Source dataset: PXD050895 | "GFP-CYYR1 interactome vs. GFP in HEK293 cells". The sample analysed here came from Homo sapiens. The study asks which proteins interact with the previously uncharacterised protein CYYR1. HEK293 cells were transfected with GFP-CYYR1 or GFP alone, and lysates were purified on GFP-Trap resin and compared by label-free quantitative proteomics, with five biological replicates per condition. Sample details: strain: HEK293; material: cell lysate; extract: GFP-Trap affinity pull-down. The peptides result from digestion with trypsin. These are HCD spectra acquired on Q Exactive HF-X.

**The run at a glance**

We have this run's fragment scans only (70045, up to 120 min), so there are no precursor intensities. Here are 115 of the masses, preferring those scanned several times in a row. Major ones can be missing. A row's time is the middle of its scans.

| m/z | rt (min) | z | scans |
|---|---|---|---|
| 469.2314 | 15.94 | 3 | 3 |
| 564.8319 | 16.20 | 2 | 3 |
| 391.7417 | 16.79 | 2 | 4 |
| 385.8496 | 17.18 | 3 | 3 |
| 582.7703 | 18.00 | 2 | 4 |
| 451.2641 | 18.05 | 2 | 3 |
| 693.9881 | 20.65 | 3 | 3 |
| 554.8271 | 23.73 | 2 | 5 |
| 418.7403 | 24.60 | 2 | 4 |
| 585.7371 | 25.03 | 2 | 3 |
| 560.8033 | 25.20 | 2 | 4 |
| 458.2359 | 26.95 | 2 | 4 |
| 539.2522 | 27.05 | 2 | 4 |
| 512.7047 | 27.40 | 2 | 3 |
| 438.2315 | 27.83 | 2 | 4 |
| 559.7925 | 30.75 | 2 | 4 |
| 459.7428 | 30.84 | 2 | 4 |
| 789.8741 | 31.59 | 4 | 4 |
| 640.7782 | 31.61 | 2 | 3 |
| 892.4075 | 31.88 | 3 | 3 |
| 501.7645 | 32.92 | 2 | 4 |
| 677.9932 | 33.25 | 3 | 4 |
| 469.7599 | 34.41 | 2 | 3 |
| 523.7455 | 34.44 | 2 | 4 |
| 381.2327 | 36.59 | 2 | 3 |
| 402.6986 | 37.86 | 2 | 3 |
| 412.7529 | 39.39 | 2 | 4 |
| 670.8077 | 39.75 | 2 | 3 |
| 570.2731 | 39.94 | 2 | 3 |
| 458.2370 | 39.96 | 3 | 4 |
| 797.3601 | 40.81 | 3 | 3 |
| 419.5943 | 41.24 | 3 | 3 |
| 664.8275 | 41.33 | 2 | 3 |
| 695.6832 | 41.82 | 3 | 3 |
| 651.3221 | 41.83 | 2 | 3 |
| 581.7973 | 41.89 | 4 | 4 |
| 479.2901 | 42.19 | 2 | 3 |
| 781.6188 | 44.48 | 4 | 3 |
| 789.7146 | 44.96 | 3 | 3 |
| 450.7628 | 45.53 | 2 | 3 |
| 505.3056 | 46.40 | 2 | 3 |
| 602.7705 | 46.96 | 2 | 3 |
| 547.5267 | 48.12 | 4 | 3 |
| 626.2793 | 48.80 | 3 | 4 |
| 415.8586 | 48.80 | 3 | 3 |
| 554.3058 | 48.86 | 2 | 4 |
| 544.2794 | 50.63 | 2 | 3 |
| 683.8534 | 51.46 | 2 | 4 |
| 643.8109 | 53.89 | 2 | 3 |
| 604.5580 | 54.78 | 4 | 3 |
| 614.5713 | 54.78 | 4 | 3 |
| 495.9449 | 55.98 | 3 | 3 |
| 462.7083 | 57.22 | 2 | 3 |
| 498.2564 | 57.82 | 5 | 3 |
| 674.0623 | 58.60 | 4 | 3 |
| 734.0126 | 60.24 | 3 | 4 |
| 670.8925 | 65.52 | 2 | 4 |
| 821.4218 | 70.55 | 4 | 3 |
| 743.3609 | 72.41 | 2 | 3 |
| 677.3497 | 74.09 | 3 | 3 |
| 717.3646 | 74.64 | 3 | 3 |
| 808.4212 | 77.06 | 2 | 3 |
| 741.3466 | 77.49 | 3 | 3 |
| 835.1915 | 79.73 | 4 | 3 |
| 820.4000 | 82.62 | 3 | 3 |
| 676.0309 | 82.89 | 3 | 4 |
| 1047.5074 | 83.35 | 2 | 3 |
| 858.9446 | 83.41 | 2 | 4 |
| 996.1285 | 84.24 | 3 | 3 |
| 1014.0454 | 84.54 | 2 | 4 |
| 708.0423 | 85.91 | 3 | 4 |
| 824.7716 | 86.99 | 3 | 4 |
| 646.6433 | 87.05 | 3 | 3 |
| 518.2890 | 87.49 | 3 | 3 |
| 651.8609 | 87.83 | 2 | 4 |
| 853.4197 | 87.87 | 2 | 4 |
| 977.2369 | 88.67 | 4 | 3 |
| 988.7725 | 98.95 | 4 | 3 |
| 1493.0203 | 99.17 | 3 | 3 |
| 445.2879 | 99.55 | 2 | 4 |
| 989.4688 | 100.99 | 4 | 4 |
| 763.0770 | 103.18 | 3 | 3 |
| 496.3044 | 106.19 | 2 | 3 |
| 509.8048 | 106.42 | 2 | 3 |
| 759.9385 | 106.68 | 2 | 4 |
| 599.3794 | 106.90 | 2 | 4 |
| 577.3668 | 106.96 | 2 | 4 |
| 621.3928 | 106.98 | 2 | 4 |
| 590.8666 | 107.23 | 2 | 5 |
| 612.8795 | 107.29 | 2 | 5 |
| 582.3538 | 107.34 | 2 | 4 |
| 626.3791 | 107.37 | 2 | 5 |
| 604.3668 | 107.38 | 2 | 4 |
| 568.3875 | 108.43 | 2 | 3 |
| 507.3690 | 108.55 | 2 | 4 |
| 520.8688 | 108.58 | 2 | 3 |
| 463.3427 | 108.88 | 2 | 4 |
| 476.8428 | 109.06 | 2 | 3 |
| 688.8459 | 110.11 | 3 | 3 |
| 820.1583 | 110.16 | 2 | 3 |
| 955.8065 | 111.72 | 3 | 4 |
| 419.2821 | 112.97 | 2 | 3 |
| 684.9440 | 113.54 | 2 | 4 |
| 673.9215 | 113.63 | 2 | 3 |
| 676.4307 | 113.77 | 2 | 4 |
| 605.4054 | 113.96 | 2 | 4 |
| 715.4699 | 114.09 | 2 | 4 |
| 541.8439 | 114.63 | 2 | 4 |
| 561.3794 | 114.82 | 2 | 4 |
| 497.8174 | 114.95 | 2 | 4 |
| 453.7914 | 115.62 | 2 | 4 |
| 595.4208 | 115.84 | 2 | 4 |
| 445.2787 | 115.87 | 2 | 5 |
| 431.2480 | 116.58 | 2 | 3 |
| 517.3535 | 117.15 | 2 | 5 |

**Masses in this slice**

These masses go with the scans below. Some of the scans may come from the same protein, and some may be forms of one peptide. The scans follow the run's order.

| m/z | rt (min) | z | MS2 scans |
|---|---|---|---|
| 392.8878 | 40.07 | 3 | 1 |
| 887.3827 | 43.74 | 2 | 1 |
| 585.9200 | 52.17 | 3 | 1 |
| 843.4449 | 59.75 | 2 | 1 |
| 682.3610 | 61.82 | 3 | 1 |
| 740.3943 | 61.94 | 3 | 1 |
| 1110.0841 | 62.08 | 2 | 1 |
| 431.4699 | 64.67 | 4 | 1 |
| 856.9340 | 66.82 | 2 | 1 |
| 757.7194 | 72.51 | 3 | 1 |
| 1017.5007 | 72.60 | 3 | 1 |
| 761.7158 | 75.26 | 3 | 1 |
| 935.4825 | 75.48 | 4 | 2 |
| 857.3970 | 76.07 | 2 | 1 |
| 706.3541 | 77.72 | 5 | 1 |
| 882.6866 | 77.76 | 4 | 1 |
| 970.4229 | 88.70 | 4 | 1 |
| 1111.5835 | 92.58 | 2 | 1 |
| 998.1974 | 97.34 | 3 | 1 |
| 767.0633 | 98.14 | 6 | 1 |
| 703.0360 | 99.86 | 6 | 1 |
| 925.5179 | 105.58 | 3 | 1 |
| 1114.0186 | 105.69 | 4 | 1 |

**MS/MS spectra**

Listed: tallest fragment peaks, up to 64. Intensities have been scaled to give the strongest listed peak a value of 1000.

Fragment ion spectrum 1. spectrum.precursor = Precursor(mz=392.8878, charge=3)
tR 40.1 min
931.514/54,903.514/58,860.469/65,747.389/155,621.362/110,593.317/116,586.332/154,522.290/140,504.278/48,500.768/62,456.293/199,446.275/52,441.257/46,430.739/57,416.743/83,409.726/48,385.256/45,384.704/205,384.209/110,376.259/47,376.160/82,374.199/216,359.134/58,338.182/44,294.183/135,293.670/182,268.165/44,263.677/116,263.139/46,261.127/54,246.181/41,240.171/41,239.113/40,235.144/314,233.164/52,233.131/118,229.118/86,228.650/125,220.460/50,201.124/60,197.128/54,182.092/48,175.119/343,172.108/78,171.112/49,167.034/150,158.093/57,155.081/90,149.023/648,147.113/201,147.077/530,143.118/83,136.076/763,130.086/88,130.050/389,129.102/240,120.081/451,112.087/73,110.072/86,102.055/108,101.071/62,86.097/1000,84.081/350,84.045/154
Top hit: RHEGLPGLAVQ
Match confidence: high, 98%
Runners-up: nothing close
Fragment assignments: 84.05 is imm. E-H2O, 86.10 is imm. L/I, 101.07 is imm. Q, 102.06 is imm. E, 110.07 is imm. H, 112.09 is imm. R-NH3, 130.05 is y1-NH3, 147.08 is y1, 229.12 is y2-NH3, 268.17 is int GLP, 374.20 is b7 2+, 430.74 is b8 2+, 593.32 is b5, 747.39 is b7, 860.47 is b8, 903.51 is a9, 931.51 is b9

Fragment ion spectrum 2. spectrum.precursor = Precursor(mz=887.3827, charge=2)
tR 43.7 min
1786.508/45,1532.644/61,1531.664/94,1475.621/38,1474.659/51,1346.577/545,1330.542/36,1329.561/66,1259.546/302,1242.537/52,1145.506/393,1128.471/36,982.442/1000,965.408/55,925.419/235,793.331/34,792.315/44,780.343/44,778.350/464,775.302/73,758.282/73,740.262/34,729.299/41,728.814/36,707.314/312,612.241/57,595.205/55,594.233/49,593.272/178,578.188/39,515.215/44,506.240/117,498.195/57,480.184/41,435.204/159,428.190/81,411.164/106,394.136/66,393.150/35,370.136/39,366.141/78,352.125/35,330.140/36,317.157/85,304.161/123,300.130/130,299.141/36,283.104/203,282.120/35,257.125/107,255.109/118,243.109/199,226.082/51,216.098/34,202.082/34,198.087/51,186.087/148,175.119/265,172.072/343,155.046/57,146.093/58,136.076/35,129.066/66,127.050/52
Top hit: GNAGQSNYGFANSAMER
Match confidence: high, 99%
Runners-up: nothing close
Fragment assignments: 129.07 is int AG, 136.08 is imm. Y, 155.05 is b2-NH3, 172.07 is b2, 175.12 is y1, 186.09 is int NA, 198.09 is int QS-H2O, 202.08 is int SN, 216.10 is int QS, 226.08 is b3-NH3, 243.11 is b3, 257.13 is int AGQ, 282.12 is b4-H2O, 283.10 is b4-NH3, 300.13 is b4, 304.16 is y2, 330.14 is int QSN, 411.16 is b5-NH3, 428.19 is b5, 435.20 is y3, 498.20 is b6-NH3, 506.24 is y4, 515.22 is b6, 593.27 is y5, 612.24 is b7-NH3, 707.31 is y6, 728.81 is y13-H2O 2+, 775.30 is b8-NH3, 778.35 is y7, 793.33 is y15-NH3 2+, 925.42 is y8, 965.41 is y9-NH3, 982.44 is y9, 1128.47 is y10-NH3, 1145.51 is y10, 1259.55 is y11, 1329.56 is y12-NH3, 1346.58 is y12, 1531.66 is y14

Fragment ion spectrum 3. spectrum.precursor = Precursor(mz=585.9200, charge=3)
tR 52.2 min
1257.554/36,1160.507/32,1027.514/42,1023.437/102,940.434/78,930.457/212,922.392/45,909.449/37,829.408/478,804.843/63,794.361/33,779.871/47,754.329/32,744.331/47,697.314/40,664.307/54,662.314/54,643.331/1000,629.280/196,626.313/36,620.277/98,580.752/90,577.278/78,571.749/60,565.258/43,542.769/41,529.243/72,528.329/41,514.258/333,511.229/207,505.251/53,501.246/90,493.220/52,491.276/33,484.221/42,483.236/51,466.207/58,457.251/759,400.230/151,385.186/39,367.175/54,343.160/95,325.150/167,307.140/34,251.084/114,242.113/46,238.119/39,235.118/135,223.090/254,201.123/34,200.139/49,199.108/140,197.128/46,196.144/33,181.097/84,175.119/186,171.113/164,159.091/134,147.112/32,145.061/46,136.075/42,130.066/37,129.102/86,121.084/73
Top hit: FCFTPHTEEGCLSER
Match confidence: high, 99%
Runners-up: nothing close
Fragment assignments: 175.12 is y1, 223.09 is a2, 251.08 is b2, 571.75 is y10-H2O 2+, 580.75 is y10 2+, 620.28 is y11-H2O 2+, 629.28 is y11 2+, 664.31 is y6, 744.33 is y13-H2O 2+, 804.84 is y14 2+, 922.39 is y8, 1023.44 is y9, 1160.51 is y10, 1257.55 is y11
Probably mixed in: SGPTWWGPQR (2+, m/z 586.29): 145.06 is b2, 242.11 is b3, 343.16 is b4, 400.23 is y3, 457.25 is y4, 529.24 is b5, 643.33 is y5, 829.41 is y6, 930.46 is y7, 1027.51 is y8

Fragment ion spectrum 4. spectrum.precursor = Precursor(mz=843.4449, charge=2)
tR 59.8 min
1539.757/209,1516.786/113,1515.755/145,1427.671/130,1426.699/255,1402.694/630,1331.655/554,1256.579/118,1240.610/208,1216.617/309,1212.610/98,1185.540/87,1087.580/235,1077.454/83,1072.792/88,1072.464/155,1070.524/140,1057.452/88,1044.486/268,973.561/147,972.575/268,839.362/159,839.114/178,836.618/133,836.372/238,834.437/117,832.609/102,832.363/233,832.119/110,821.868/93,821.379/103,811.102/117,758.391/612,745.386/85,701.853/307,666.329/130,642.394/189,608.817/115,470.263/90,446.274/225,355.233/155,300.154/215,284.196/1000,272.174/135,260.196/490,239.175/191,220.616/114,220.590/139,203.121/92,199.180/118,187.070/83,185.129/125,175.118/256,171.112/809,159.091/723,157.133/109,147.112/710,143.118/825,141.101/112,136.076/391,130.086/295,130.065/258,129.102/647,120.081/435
Top hit: GILADEDSSRPVWLK
Match confidence: high, 99%
Runners-up: nothing close
Fragment assignments: 129.10 is y1-H2O, 130.09 is y1-NH3, 143.12 is a2, 147.11 is y1, 157.13 is int LA-CO, 159.09 is imm. W, 171.11 is b2, 185.13 is int LA, 187.07 is int AD, 260.20 is y2, 284.20 is b3, 300.15 is int LAD, 355.23 is b4, 446.27 is y3, 470.26 is b5, 608.82 is y10 2+, 642.39 is y5, 666.33 is y11 2+, 701.85 is y12 2+, 758.39 is y13 2+, 834.44 is p-H2O 2+, 1044.49 is b10, 1087.58 is y9, 1212.61 is a12, 1216.62 is y10, 1240.61 is b12, 1331.66 is y11, 1402.69 is y12, 1426.70 is b13, 1515.76 is y13, 1539.76 is b14

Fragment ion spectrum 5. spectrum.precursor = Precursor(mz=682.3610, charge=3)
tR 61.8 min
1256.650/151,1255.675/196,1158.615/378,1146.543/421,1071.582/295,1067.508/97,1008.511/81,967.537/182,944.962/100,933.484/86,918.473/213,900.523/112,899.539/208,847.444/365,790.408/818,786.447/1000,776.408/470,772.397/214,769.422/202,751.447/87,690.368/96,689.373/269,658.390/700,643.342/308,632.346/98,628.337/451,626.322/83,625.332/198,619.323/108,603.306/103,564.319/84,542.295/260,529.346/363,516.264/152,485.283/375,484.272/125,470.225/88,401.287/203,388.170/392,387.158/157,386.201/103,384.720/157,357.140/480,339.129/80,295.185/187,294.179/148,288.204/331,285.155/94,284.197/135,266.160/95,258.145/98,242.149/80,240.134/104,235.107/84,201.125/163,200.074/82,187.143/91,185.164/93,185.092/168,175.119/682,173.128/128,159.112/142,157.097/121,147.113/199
Top hit: KEQGVTFPSGDIQEQLIR
Match confidence: high, 99%
Runners-up: nothing close
Fragment assignments: 157.10 is int GV, 173.13 is int VT-CO, 175.12 is y1, 185.09 is b3-NH3 2+, 201.13 is int VT, 240.13 is b2-H2O, 242.15 is int IQ, 258.15 is b2, 285.16 is int QGV, 288.20 is y2, 357.14 is int PSGD, 384.72 is y6-H2O 2+, 386.20 is b3, 401.29 is y3, 470.23 is int PSGDI, 516.26 is b10 2+, 529.35 is y4, 542.30 is b5, 625.33 is b6-H2O, 626.32 is b6-NH3, 628.34 is y11 2+, 643.34 is b6, 658.39 is y5, 769.42 is y6-NH3, 772.40 is b7-H2O, 786.45 is y6, 790.41 is b7, 899.54 is y7, 1071.58 is y9, 1146.54 is b11, 1158.62 is y10, 1255.68 is y11

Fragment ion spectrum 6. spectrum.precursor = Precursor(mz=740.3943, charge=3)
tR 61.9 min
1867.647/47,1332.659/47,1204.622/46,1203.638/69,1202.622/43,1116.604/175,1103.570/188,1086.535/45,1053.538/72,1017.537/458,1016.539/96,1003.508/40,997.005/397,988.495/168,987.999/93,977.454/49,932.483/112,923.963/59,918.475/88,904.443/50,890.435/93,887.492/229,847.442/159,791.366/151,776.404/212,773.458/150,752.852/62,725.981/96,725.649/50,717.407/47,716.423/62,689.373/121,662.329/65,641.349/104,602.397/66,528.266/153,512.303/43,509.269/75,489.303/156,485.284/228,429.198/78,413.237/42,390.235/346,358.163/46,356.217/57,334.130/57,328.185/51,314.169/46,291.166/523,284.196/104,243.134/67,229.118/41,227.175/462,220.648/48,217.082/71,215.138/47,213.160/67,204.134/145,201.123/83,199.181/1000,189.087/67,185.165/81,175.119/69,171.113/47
Top hit: LLEASRAFEVSENGNLVVSGK
Match confidence: high, 99%
Runners-up: nothing close
Fragment assignments: 185.17 is int LV-CO, 189.09 is int SE-CO, 199.18 is a2, 201.12 is int EV-CO, 204.13 is y2, 213.16 is int LV, 215.14 is int LE-CO, 217.08 is int SE, 227.18 is b2, 229.12 is int EV, 243.13 is int LE, 291.17 is y3, 314.17 is int LEA, 356.22 is b3, 390.24 is y4, 489.30 is y5, 509.27 is b9 2+, 602.40 is y6, 716.42 is y7, 773.46 is y8, 887.49 is y9, 923.96 is y18-NH3 2+, 932.48 is y18 2+, 988.00 is y19-H2O 2+, 988.50 is y19-NH3 2+, 997.01 is y19 2+, 1016.54 is y10, 1017.54 is b9, 1053.54 is y20 2+, 1086.54 is y11-NH3, 1103.57 is y11, 1116.60 is b10, 1202.62 is y12, 1203.64 is b11, 1332.66 is b12

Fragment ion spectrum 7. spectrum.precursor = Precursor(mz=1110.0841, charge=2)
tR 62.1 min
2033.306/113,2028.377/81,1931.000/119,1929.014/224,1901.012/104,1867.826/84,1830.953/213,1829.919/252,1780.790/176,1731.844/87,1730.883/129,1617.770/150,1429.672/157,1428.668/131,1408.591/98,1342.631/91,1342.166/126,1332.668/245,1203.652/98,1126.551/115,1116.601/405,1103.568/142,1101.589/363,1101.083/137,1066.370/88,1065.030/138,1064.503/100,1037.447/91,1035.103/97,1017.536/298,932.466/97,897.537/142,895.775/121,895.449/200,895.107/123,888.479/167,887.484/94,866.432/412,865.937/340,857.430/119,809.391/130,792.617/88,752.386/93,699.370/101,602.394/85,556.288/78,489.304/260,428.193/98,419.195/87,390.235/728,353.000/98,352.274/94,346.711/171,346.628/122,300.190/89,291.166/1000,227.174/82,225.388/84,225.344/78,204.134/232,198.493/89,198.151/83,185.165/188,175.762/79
The same neutral mass as scan 6, at another charge and at about the same time. Shared peaks include scan 6's y2, y3, y4, y5, y6, y9, y11 and y18 2+.
Top hit: LLEASRAFEVSENGNLVVSGK
Match confidence: high, 99%
Runners-up: nothing close
Fragment assignments: 204.13 is y2, 227.17 is b2, 291.17 is y3, 390.24 is y4, 489.30 is y5, 602.39 is y6, 752.39 is b14 2+, 809.39 is b15 2+, 857.43 is b16-NH3 2+, 865.94 is b16 2+, 866.43 is b16 2+ isotope, 887.48 is y9, 888.48 is b8, 932.47 is y18 2+, 1017.54 is b9, 1101.08 is p-H2O 2+, 1101.59 is p-NH3 2+, 1103.57 is y11, 1116.60 is b10, 1203.65 is b11, 1332.67 is b12, 1429.67 is b13-NH3, 1617.77 is b15, 1730.88 is b16, 1829.92 is b17, 1901.01 is a18, 1929.01 is b18

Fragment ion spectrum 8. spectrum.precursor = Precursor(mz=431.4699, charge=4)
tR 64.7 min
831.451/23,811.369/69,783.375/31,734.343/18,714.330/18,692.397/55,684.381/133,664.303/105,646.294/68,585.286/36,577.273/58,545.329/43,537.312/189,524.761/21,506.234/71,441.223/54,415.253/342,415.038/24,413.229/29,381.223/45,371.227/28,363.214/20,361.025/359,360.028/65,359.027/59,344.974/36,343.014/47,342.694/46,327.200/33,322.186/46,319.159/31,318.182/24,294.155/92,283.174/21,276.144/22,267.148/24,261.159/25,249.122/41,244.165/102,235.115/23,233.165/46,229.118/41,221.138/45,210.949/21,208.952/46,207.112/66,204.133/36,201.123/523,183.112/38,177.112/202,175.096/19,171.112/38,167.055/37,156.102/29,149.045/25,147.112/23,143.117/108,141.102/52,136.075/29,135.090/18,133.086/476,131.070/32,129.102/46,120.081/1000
Top hit: DLSRFDASFFGVHPK
Match confidence: high, 99%
Runners-up: nothing close
Fragment assignments: 120.08 is imm. F, 129.10 is y1-H2O, 147.11 is y1, 201.12 is a2, 229.12 is b2, 244.17 is y2, 294.16 is int GVH, 342.69 is y6 2+, 363.21 is y3-H2O, 381.22 is y3, 441.22 is int FGVH, 506.23 is int SRFD, 537.31 is y5, 684.38 is y6, 734.34 is b6, 831.45 is y7
Probably mixed in: GLFIIDGK (2+, m/z 431.75): 171.11 is b2, 204.13 is y2, 318.18 is b3, 319.16 is y3, 545.33 is y5, 692.40 is y6

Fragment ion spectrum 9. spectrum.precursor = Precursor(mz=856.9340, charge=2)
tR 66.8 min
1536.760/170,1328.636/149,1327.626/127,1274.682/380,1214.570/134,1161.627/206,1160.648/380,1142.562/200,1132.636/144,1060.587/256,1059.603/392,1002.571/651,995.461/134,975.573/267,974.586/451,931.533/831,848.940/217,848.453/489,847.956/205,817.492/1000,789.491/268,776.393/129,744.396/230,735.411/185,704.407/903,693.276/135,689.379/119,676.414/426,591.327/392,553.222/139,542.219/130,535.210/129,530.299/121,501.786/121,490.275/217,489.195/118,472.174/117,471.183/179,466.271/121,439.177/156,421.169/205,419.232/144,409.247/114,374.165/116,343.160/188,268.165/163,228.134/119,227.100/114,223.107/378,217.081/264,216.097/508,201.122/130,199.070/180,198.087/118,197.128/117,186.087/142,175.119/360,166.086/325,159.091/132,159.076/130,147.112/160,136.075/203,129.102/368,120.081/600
Top hit: RVYATILNAGTNTDGF
Match confidence: high, 99%
Runners-up: nothing close
Fragment assignments: 120.08 is imm. F, 136.08 is imm. Y, 159.08 is int GT, 166.09 is y1, 186.09 is int NA, 198.09 is int TN-H2O, 199.07 is int TD-H2O, 216.10 is int TN, 217.08 is int TD, 223.11 is y2, 228.13 is int LN, 374.17 is int GTNT, 419.23 is b3, 421.17 is y4-H2O, 439.18 is y4, 466.27 is b8 2+, 490.28 is b4, 501.79 is b9 2+, 530.30 is b10 2+, 535.21 is y5-H2O, 553.22 is y5, 591.33 is b5, 676.41 is a6, 693.28 is y7-H2O, 704.41 is b6, 789.49 is a7, 817.49 is b7, 931.53 is b8, 1002.57 is b9, 1059.60 is b10, 1160.65 is b11, 1274.68 is b12

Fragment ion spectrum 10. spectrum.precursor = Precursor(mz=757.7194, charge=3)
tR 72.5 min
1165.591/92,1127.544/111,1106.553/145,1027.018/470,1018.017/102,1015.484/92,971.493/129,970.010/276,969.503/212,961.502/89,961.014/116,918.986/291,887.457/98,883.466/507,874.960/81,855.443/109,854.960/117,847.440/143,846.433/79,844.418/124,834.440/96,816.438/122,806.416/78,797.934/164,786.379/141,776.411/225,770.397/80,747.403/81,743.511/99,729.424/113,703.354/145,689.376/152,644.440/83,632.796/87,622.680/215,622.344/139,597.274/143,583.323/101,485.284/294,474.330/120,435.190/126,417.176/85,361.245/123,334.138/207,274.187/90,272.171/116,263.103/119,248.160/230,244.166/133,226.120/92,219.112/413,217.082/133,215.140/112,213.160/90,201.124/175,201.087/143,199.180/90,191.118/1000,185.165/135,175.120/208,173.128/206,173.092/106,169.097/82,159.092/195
Top hit: AFDTAGNGYCRSEGVVAVLLTK
Match confidence: high, 99%
Runners-up: nothing close
Fragment assignments: 173.09 is int TA, 185.17 is int VL-CO, 191.12 is a2, 213.16 is int VL, 215.14 is int LT, 217.08 is int DT, 219.11 is b2, 248.16 is y2, 263.10 is int FD, 334.14 is b3, 361.25 is y3, 417.18 is b4-H2O, 435.19 is b4, 474.33 is y4, 644.44 is y6, 743.51 is y7, 797.93 is y15 2+, 846.43 is y16-NH3 2+, 854.96 is y16 2+, 874.96 is y17-NH3 2+, 883.47 is y17 2+, 918.99 is y18 2+, 961.01 is y19-NH3 2+, 969.50 is y19 2+, 970.01 is y19 2+ isotope, 1018.02 is y20-H2O 2+, 1027.02 is y20 2+

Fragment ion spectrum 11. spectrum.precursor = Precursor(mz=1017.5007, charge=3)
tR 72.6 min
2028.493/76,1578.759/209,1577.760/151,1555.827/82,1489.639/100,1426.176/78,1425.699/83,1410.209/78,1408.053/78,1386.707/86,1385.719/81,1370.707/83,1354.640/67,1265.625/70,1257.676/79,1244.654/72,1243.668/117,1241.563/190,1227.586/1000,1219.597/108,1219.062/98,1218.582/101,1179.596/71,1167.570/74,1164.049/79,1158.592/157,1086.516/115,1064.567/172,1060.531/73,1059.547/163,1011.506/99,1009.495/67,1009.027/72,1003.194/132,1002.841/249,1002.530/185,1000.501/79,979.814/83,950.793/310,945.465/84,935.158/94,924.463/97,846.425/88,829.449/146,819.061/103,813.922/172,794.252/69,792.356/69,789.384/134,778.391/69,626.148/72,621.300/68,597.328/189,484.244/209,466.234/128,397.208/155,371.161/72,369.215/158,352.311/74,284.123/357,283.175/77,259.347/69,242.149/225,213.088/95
Top hit: LSPDAIPGKWTSQDSLLGMEFSGRDASGK
Match confidence: fairly high, 90%
Runners-up: nothing close
Fragment assignments: 371.16 is int SPDA, 397.21 is int PDAI, 466.23 is b5-H2O, 484.24 is b5, 597.33 is b6, 924.46 is y9, 979.81 is y28 3+, 1011.51 is p-H2O 3+, 1086.52 is y20 2+, 1218.58 is y23-H2O 2+, 1219.06 is y23-NH3 2+, 1227.59 is y23 2+, 1241.56 is y12, 1354.64 is y13, 1425.70 is y27 2+

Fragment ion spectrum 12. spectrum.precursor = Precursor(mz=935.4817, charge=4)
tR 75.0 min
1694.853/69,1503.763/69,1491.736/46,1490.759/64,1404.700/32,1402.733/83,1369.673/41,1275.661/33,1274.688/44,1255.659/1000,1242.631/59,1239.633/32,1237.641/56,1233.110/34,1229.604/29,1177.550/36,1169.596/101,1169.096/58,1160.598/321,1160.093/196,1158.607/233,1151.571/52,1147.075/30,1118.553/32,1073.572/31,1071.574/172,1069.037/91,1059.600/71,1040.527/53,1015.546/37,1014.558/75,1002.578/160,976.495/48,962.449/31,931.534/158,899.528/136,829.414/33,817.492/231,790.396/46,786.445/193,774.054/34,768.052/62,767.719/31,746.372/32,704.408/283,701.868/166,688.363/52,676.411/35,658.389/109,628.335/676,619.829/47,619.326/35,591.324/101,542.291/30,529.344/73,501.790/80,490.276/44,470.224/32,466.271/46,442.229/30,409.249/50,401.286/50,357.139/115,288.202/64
Relative to scan 5, this peptide measures about 1693.84 Da heavier. The peaks in common include that scan's y4, y5, y6, y7, y9, y10, y11 and y11 2+.
Top hit: RVYATILNAGTNTDGFKEQGVTFPSGDIQEQLIR
Match confidence: high, 99%
Runners-up: nothing close
Fragment assignments: 288.20 is y2, 357.14 is int PSGD, 401.29 is y3, 409.25 is b7 2+, 466.27 is b8 2+, 470.22 is int PSGDI, 490.28 is b4, 501.79 is b9 2+, 529.34 is y4, 591.32 is b5, 619.33 is y11-H2O 2+, 619.83 is y11-NH3 2+, 628.34 is y11 2+, 658.39 is y5, 676.41 is a6, 688.36 is b13 2+, 701.87 is y12 2+, 704.41 is b6, 786.45 is y6, 817.49 is b7, 899.53 is y7, 931.53 is b8, 976.50 is b18 2+, 1002.58 is b9, 1014.56 is y8, 1040.53 is b19 2+, 1059.60 is b10, 1069.04 is b20 2+, 1071.57 is y9, 1158.61 is y10, 1160.09 is b22-H2O 2+, 1160.60 is b22-H2O 2+ isotope, 1169.10 is b22 2+, 1169.60 is b22 2+ isotope, 1233.11 is y22 2+, 1237.64 is y11-H2O, 1242.63 is b23 2+, 1255.66 is y11, 1274.69 is b12, 1402.73 is y12, 1404.70 is y26 2+, 1490.76 is b14, 1503.76 is y13, 1694.85 is b16

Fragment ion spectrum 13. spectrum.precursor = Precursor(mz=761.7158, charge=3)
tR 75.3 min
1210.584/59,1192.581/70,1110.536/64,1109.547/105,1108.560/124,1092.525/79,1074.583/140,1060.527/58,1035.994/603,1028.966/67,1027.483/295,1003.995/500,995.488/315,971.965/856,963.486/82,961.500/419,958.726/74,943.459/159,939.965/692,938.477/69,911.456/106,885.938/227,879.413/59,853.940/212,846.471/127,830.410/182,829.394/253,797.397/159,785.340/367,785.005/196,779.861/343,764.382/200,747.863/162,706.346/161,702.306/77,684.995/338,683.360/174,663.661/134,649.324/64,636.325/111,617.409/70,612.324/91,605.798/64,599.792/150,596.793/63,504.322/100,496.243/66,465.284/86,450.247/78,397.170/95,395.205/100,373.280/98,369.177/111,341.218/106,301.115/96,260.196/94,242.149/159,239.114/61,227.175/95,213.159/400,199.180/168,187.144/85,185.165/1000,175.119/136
Top hit: VLQGDLVM(+15.99)NVYRDGAWGAFR
Match confidence: high, 99%
Runners-up: nothing close
Fragment assignments: 175.12 is y1, 185.17 is a2, 213.16 is b2, 242.15 is int LQ, 301.12 is int QGD, 341.22 is b3, 450.25 is y4, 496.24 is b5-NH3, 599.79 is y10 2+, 636.33 is y5, 649.32 is y11 2+, 706.35 is y12 2+, 747.86 is y13-CH4SO 2+, 764.38 is y7, 779.86 is y13 2+, 797.40 is y14-CH4SO 2+, 829.39 is y14 2+, 853.94 is y15-CH4SO 2+, 879.41 is y8, 885.94 is y15 2+, 911.46 is y16-CH4SO 2+, 939.97 is y17-CH4SO 2+, 943.46 is y16 2+, 971.97 is y17 2+, 1004.00 is y18-CH4SO 2+, 1027.48 is y18-NH3 2+, 1035.99 is y18 2+, 1092.53 is y19 2+
Probably mixed in: IITHPNFNGNTLDNDIMLIK (3+, m/z 761.73): 227.18 is b2, 260.20 is y2, 373.28 is y3, 465.28 is b4, 504.32 is y4, 617.41 is y5, 846.47 is y7, 961.50 is y8, 1074.58 is y9

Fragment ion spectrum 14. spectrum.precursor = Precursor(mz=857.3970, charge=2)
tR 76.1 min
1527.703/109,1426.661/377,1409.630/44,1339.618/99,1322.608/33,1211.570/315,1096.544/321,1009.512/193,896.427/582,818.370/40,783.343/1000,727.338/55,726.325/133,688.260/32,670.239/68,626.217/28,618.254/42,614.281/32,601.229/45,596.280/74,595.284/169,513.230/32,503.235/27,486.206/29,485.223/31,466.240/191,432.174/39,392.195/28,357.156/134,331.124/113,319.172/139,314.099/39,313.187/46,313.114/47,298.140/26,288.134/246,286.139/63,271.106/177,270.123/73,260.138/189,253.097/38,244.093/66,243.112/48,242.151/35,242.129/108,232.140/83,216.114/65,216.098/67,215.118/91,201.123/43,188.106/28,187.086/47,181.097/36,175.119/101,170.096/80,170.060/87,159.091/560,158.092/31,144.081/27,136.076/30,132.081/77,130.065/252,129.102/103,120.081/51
Top hit: WTSQDSLLGMEFSGR
Match confidence: high, 99%
Runners-up: nothing close
Fragment assignments: 120.08 is imm. F, 158.09 is y1-NH3, 159.09 is imm. W, 175.12 is y1, 201.12 is int SL, 216.10 is int SQ, 232.14 is y2, 244.09 is int QD, 260.14 is a2, 270.12 is b2-H2O, 288.13 is b2, 313.11 is int SQD-H2O, 319.17 is y3, 331.12 is int SQD, 357.16 is b3-H2O, 432.17 is int TSQD, 466.24 is y4, 595.28 is y5, 601.23 is b5-NH3, 618.25 is b5, 688.26 is b6-NH3, 726.33 is y6, 783.34 is y7, 818.37 is b7, 896.43 is y8, 1009.51 is y9, 1096.54 is y10, 1211.57 is y11, 1322.61 is y12-NH3, 1339.62 is y12, 1409.63 is y13-NH3, 1426.66 is y13, 1527.70 is y14

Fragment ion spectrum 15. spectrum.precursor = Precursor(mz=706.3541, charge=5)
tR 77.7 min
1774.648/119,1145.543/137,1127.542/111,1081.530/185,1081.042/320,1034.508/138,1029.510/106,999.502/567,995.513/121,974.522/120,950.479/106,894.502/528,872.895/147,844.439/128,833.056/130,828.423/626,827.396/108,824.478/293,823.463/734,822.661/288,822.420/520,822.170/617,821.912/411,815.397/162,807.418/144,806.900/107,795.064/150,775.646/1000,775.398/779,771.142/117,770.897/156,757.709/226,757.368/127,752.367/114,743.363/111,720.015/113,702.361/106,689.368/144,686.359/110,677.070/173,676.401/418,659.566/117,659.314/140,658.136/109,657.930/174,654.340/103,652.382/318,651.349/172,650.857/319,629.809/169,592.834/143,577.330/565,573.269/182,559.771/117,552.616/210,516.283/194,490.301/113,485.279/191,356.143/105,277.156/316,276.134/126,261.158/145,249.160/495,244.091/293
Top hit: DGAWGAFRHFLLEEDKPEEPTAHAFVSTLTR
Match confidence: fairly high, 90%
Runners-up: nothing close
Fragment assignments: 244.09 is b3, 276.13 is int GAF, 356.14 is int PEE, 490.30 is y4, 516.28 is y9 2+, 552.62 is y15 3+, 573.27 is b10 2+, 577.33 is y5, 629.81 is b11 2+, 650.86 is y12 2+, 676.40 is y6, 686.36 is b12 2+, 743.36 is b19 3+, 757.37 is y20 3+, 757.71 is y20 3+ isotope, 770.90 is y14-H2O 2+, 795.06 is y21 3+, 815.40 is b14 2+, 823.46 is y7, 828.42 is y15 2+, 833.06 is b22 3+, 872.90 is b15 2+, 894.50 is y8, 1145.54 is b10

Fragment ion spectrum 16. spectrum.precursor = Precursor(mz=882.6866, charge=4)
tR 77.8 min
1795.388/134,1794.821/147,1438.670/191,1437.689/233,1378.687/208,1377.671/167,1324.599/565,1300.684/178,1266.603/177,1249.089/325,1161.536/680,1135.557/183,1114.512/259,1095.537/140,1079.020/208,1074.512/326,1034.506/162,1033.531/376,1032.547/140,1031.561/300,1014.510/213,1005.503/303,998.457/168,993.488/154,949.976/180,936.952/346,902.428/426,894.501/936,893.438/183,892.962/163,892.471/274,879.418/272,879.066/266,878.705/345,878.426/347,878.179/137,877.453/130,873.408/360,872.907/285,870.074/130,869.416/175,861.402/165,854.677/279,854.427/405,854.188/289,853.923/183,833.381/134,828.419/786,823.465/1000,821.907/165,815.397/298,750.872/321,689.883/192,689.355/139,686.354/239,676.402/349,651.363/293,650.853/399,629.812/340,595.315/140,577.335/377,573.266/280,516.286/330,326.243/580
Same neutral mass as scan 15, in a different charge state and at about the same time. Recurring here: that scan's b15 2+, y5, y6, y7, y8, y9 2+, y12 2+ and y15 2+.
Top hit: DGAWGAFRHFLLEEDKPEEPTAHAFVSTLTR
Match confidence: high, 99%
Runners-up: nothing close
Fragment assignments: 516.29 is y9 2+, 573.27 is b10 2+, 577.34 is y5, 595.32 is y16 3+, 629.81 is b11 2+, 650.85 is y12 2+, 676.40 is y6, 686.35 is b12 2+, 750.87 is b13 2+, 815.40 is b14 2+, 823.47 is y7, 828.42 is y15 2+, 861.40 is b8, 872.91 is b15 2+, 873.41 is b15 2+ isotope, 878.18 is p-H2O 4+, 878.43 is p-NH3 4+, 892.47 is y16 2+, 894.50 is y8, 902.43 is b24 3+, 936.95 is b16 2+, 949.98 is y17 2+, 998.46 is b9, 1005.50 is y18-H2O 2+, 1014.51 is y18 2+, 1031.56 is y9, 1033.53 is y27 3+, 1079.02 is y19 2+, 1095.54 is y28 3+, 1114.51 is b19 2+, 1135.56 is y20 2+, 1249.09 is b22 2+, 1300.68 is y12
Probably mixed in: LLVLYSGEDDELLQR (2+, m/z 881.96): 326.24 is b3, 1161.54 is y10, 1324.60 is y11, 1437.69 is y12

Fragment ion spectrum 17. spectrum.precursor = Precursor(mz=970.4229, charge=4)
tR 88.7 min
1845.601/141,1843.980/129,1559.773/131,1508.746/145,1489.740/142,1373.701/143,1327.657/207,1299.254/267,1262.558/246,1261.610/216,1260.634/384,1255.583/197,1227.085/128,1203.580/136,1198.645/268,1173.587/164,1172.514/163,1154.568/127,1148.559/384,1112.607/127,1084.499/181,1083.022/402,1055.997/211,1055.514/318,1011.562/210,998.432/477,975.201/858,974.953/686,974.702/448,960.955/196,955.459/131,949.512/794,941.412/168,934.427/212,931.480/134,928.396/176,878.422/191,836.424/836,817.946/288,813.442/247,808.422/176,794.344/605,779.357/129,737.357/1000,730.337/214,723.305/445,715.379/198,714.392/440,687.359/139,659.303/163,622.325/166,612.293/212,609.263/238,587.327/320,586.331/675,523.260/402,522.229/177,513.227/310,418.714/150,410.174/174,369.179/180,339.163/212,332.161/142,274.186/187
Top hit: EACPELDYFVVFSSVSCGRGNAGQSNYGFANSAM(+15.99)ER
Match confidence: low, 60%
Runners-up: nothing close
Fragment assignments: 522.23 is y4, 609.26 is y5, 659.30 is y6-CH4SO, 723.31 is y6, 794.34 is y7, 934.43 is y9-CH4SO, 941.41 is y8, 998.43 is y9

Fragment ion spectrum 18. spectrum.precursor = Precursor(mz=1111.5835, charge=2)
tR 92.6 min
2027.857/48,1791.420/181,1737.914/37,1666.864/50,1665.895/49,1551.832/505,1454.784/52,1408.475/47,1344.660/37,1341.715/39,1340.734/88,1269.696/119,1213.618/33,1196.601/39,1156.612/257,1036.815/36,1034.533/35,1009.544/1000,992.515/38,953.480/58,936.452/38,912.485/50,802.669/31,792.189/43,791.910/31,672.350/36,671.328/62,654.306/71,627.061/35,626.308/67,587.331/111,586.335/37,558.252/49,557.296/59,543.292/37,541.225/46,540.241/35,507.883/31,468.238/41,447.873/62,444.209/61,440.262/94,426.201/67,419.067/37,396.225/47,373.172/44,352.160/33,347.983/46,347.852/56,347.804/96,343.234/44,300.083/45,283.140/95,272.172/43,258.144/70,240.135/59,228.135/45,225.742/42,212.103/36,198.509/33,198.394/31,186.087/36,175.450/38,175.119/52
Top hit: LSGIDANPNALFPPVEFPAPR
Match confidence: high, 99%
Runners-up: nothing close
Fragment assignments: 175.12 is y1, 186.09 is int AN, 212.10 is int NP, 240.14 is b3-H2O, 258.14 is b3, 272.17 is y2, 283.14 is int ANP, 373.17 is int SGID, 396.23 is int PNAL, 440.26 is y4, 468.24 is b5-H2O, 543.29 is int PNALF, 557.30 is b6, 587.33 is y5, 654.31 is b7-NH3, 671.33 is b7, 912.49 is y8, 936.45 is b10-NH3, 953.48 is b10, 992.52 is y9-NH3, 1009.54 is y9, 1156.61 is y10, 1196.60 is b12-NH3, 1213.62 is b12, 1269.70 is y11, 1340.73 is y12, 1454.78 is y13, 1551.83 is y14, 1665.90 is y15

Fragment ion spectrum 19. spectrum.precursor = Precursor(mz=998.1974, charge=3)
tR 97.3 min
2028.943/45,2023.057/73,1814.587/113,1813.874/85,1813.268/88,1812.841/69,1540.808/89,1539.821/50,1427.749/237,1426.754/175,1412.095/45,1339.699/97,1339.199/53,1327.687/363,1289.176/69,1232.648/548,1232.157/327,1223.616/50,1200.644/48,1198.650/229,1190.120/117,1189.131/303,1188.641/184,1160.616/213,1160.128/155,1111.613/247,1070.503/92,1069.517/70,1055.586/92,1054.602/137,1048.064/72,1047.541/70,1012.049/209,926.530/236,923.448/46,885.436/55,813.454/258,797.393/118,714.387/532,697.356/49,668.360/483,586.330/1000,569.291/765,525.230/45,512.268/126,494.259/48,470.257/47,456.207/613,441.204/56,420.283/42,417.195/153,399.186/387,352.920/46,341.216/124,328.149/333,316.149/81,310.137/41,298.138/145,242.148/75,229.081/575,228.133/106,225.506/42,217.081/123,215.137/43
Top hit: DTVTISGPQAPVFEFVEQLRKEGVFAK
Match confidence: fairly high, 90%
Runners-up: nothing close
Fragment assignments: 217.08 is b2, 298.14 is b3-H2O, 316.15 is b3, 399.19 is b4-H2O, 417.20 is b4, 512.27 is b5-H2O, 1012.05 is y17 2+, 1111.61 is y19 2+, 1160.13 is y20 2+, 1188.64 is y21 2+, 1232.16 is y22 2+, 1232.65 is y22 2+ isotope, 1339.20 is y24 2+, 1339.70 is y24 2+ isotope

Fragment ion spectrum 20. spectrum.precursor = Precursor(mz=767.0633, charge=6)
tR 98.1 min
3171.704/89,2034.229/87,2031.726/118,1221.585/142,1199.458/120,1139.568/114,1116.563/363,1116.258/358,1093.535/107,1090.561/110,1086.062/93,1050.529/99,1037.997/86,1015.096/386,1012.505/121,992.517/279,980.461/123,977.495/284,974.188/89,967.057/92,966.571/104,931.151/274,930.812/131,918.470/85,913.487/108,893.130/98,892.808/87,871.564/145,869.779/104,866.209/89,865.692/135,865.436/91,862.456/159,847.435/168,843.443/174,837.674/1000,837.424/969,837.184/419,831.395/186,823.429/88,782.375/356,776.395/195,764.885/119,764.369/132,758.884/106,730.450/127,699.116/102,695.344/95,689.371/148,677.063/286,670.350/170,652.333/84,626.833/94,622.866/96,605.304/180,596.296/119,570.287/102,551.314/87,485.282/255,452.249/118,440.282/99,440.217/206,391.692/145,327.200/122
Top hit: RPTPQDSPIFLPVDDTSFRWVESLKGILADEDSSRPVWLK
Match confidence: low, 60%
Runners-up: nothing close
Fragment assignments: 391.69 is b7 2+, 440.22 is b8 2+, 570.29 is b10 2+, 626.83 is b11 2+, 695.34 is b6, 764.37 is b7-H2O, 782.38 is b7, 843.44 is y15 2+, 992.52 is b9, 1050.53 is y27 3+, 1139.57 is b10

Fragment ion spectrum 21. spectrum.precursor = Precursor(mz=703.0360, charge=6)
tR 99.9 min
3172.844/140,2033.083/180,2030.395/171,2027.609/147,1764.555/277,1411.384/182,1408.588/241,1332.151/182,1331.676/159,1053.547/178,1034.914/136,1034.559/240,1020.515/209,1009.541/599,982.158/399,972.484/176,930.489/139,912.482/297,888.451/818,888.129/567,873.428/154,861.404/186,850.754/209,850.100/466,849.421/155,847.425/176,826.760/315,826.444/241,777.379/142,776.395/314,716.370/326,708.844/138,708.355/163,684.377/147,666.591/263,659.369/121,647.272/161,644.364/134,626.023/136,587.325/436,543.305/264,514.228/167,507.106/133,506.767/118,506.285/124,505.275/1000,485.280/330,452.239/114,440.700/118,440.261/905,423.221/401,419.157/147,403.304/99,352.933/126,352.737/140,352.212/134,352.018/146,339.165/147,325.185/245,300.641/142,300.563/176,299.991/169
Relative to scan 18, this peptide measures about 1991.02 Da heavier. Shared peaks include scan 18's y4, y5, y8 and y9.
Top hit: DHRDNLEFFLAGIGRLHLSGIDANPNALFPPVEFPAPR
Match confidence: fairly high, 90%
Runners-up: nothing close
Fragment assignments: 423.22 is int PPVE, 440.26 is y4, 440.70 is b7 2+, 505.28 is y9 2+, 514.23 is b8 2+, 587.33 is y5, 716.37 is y6, 826.44 is b22 3+, 850.10 is b23 3+, 888.13 is b24 3+, 912.48 is y8, 982.16 is b27 3+, 1009.54 is y9, 1331.68 is b24 2+

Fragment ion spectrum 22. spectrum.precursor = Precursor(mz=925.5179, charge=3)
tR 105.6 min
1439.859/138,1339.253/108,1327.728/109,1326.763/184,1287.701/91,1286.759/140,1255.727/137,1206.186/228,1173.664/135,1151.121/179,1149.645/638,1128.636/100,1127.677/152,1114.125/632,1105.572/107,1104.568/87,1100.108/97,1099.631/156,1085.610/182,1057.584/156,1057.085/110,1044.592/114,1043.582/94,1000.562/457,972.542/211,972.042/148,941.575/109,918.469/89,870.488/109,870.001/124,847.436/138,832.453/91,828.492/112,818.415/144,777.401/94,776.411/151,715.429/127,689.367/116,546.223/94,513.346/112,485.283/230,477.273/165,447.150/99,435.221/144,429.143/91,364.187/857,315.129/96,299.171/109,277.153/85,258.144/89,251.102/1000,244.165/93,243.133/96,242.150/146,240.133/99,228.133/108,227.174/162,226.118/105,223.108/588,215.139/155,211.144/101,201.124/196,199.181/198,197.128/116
Top hit: SYIIAGGLGGFGLELAQWLIQRGVQK
Match confidence: high, 99%
Runners-up: nothing close
Fragment assignments: 199.18 is int II-CO, 215.14 is int LE-CO, 223.11 is a2, 227.17 is int II, 228.13 is int VQ, 242.15 is int IQ, 243.13 is int LE, 251.10 is b2, 258.14 is y2-NH3, 277.15 is int YI, 299.17 is int IAGG, 364.19 is b3, 477.27 is b4, 715.43 is y6, 828.49 is y7, 832.45 is b9, 870.00 is y15 2+, 941.58 is y8, 972.04 is y17 2+, 972.54 is y17 2+ isotope, 1000.56 is y18 2+, 1057.09 is y19 2+, 1057.58 is y19 2+ isotope, 1085.61 is y20 2+, 1114.13 is y21 2+, 1127.68 is y9, 1149.65 is y22 2+, 1206.19 is y23 2+, 1255.73 is y10, 1326.76 is y11, 1439.86 is y12

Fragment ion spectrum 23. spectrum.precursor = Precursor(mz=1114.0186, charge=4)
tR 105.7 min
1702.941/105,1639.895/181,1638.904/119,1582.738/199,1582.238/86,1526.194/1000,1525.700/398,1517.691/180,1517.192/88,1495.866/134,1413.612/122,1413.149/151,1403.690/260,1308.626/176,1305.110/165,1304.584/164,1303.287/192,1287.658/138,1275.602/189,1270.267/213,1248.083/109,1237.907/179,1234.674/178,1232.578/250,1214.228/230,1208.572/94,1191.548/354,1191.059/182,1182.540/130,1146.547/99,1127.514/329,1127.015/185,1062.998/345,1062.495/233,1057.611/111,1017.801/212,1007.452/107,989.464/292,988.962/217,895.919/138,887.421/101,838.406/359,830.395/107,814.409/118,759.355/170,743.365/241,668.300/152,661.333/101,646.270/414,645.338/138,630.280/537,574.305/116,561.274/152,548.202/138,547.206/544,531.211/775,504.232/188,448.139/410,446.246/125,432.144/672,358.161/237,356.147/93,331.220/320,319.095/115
Top hit: (+42.01)-M(+15.99)EEVVIAGMSGKLPESENLQEFWDNLIGGVDMVTDDDRR
Match confidence: high, 98%
Runners-up: nothing close
Fragment assignments: 319.10 is b2, 331.22 is y2, 358.16 is int EEV, 446.25 is y3, 448.14 is b3, 504.23 is y8 2+, 547.21 is b4, 561.27 is y4, 646.27 is b5, 668.30 is y12 2+, 759.36 is b6, 830.40 is b7, 838.41 is y15 2+, 887.42 is b8, 895.92 is y16 2+, 988.96 is y17 2+, 989.46 is y17 2+ isotope, 1007.45 is y8, 1062.50 is y18 2+, 1063.00 is y18 2+ isotope, 1127.02 is y19 2+, 1127.51 is y19 2+ isotope, 1182.54 is y20-NH3 2+, 1208.57 is y32 3+, 1403.69 is b13, 1517.19 is y26-NH3 2+, 1517.69 is y26-NH3 2+ isotope, 1525.70 is y26 2+, 1526.19 is y26 2+ isotope, 1582.24 is y27 2+, 1582.74 is y27 2+ isotope

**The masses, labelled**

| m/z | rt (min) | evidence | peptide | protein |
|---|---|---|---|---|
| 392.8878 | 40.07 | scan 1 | RHEGLPGLAVQ | FASN |
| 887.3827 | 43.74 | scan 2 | GNAGQSNYGFANSAMER | FASN |
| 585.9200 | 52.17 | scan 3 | FCFTPHTEEGCLSER | FASN |
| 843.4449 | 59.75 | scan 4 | GILADEDSSRPVWLK | FASN |
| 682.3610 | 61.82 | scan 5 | KEQGVTFPSGDIQEQLIR | FASN |
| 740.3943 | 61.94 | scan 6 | LLEASRAFEVSENGNLVVSGK | FASN |
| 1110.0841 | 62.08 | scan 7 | LLEASRAFEVSENGNLVVSGK | FASN |
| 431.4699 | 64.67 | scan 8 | DLSRFDASFFGVHPK | FASN |
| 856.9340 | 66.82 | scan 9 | RVYATILNAGTNTDGF | FASN |
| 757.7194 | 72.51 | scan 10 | AFDTAGNGYCRSEGVVAVLLTK | FASN |
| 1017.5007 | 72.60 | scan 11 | LSPDAIPGKWTSQDSLLGMEFSGRDASGK | FASN |
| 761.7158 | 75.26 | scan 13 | VLQGDLVM(+15.99)NVYRDGAWGAFR | FASN |
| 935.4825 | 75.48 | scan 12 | RVYATILNAGTNTDGFKEQGVTFPSGDIQEQLIR | FASN |
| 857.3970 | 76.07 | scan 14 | WTSQDSLLGMEFSGR | FASN |
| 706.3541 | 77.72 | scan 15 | DGAWGAFRHFLLEEDKPEEPTAHAFVSTLTR | FASN |
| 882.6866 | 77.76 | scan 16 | DGAWGAFRHFLLEEDKPEEPTAHAFVSTLTR | FASN |
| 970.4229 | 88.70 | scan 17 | EACPELDYFVVFSSVSCGRGNAGQSNYGFANSAM(+15.99)ER (uncertain) | FASN, if the peptide is right |
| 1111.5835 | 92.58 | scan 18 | LSGIDANPNALFPPVEFPAPR | FASN |
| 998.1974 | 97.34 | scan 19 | DTVTISGPQAPVFEFVEQLRKEGVFAK | FASN |
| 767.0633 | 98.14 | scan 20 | RPTPQDSPIFLPVDDTSFRWVESLKGILADEDSSRPVWLK (uncertain) | FASN, if the peptide is right |
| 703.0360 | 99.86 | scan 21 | DHRDNLEFFLAGIGRLHLSGIDANPNALFPPVEFPAPR | FASN |
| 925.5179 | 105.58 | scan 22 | SYIIAGGLGGFGLELAQWLIQRGVQK | FASN |
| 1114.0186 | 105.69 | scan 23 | (+42.01)-M(+15.99)EEVVIAGMSGKLPESENLQEFWDNLIGGVDMVTDDDRR | FASN |

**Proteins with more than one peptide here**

- Scans 1, 2, 3, 4, 5, 6, 7, 8, 9, 10, 11, 12, 13, 14, 15, 16, 18, 19, 21, 22 and 23: 19 peptides of Fatty acid synthase (FASN, P49327). These scans cover residues 1-39, 56-70, 214-235, 241-274, 647-673, 788-825, 937-957, 1117-1131, 1430-1444, 1496-1538, 1583-1611, 1886-1911, 2027-2043 and 2049-2059 of its 2511 residues. Scans 17 and 20 may belong here too.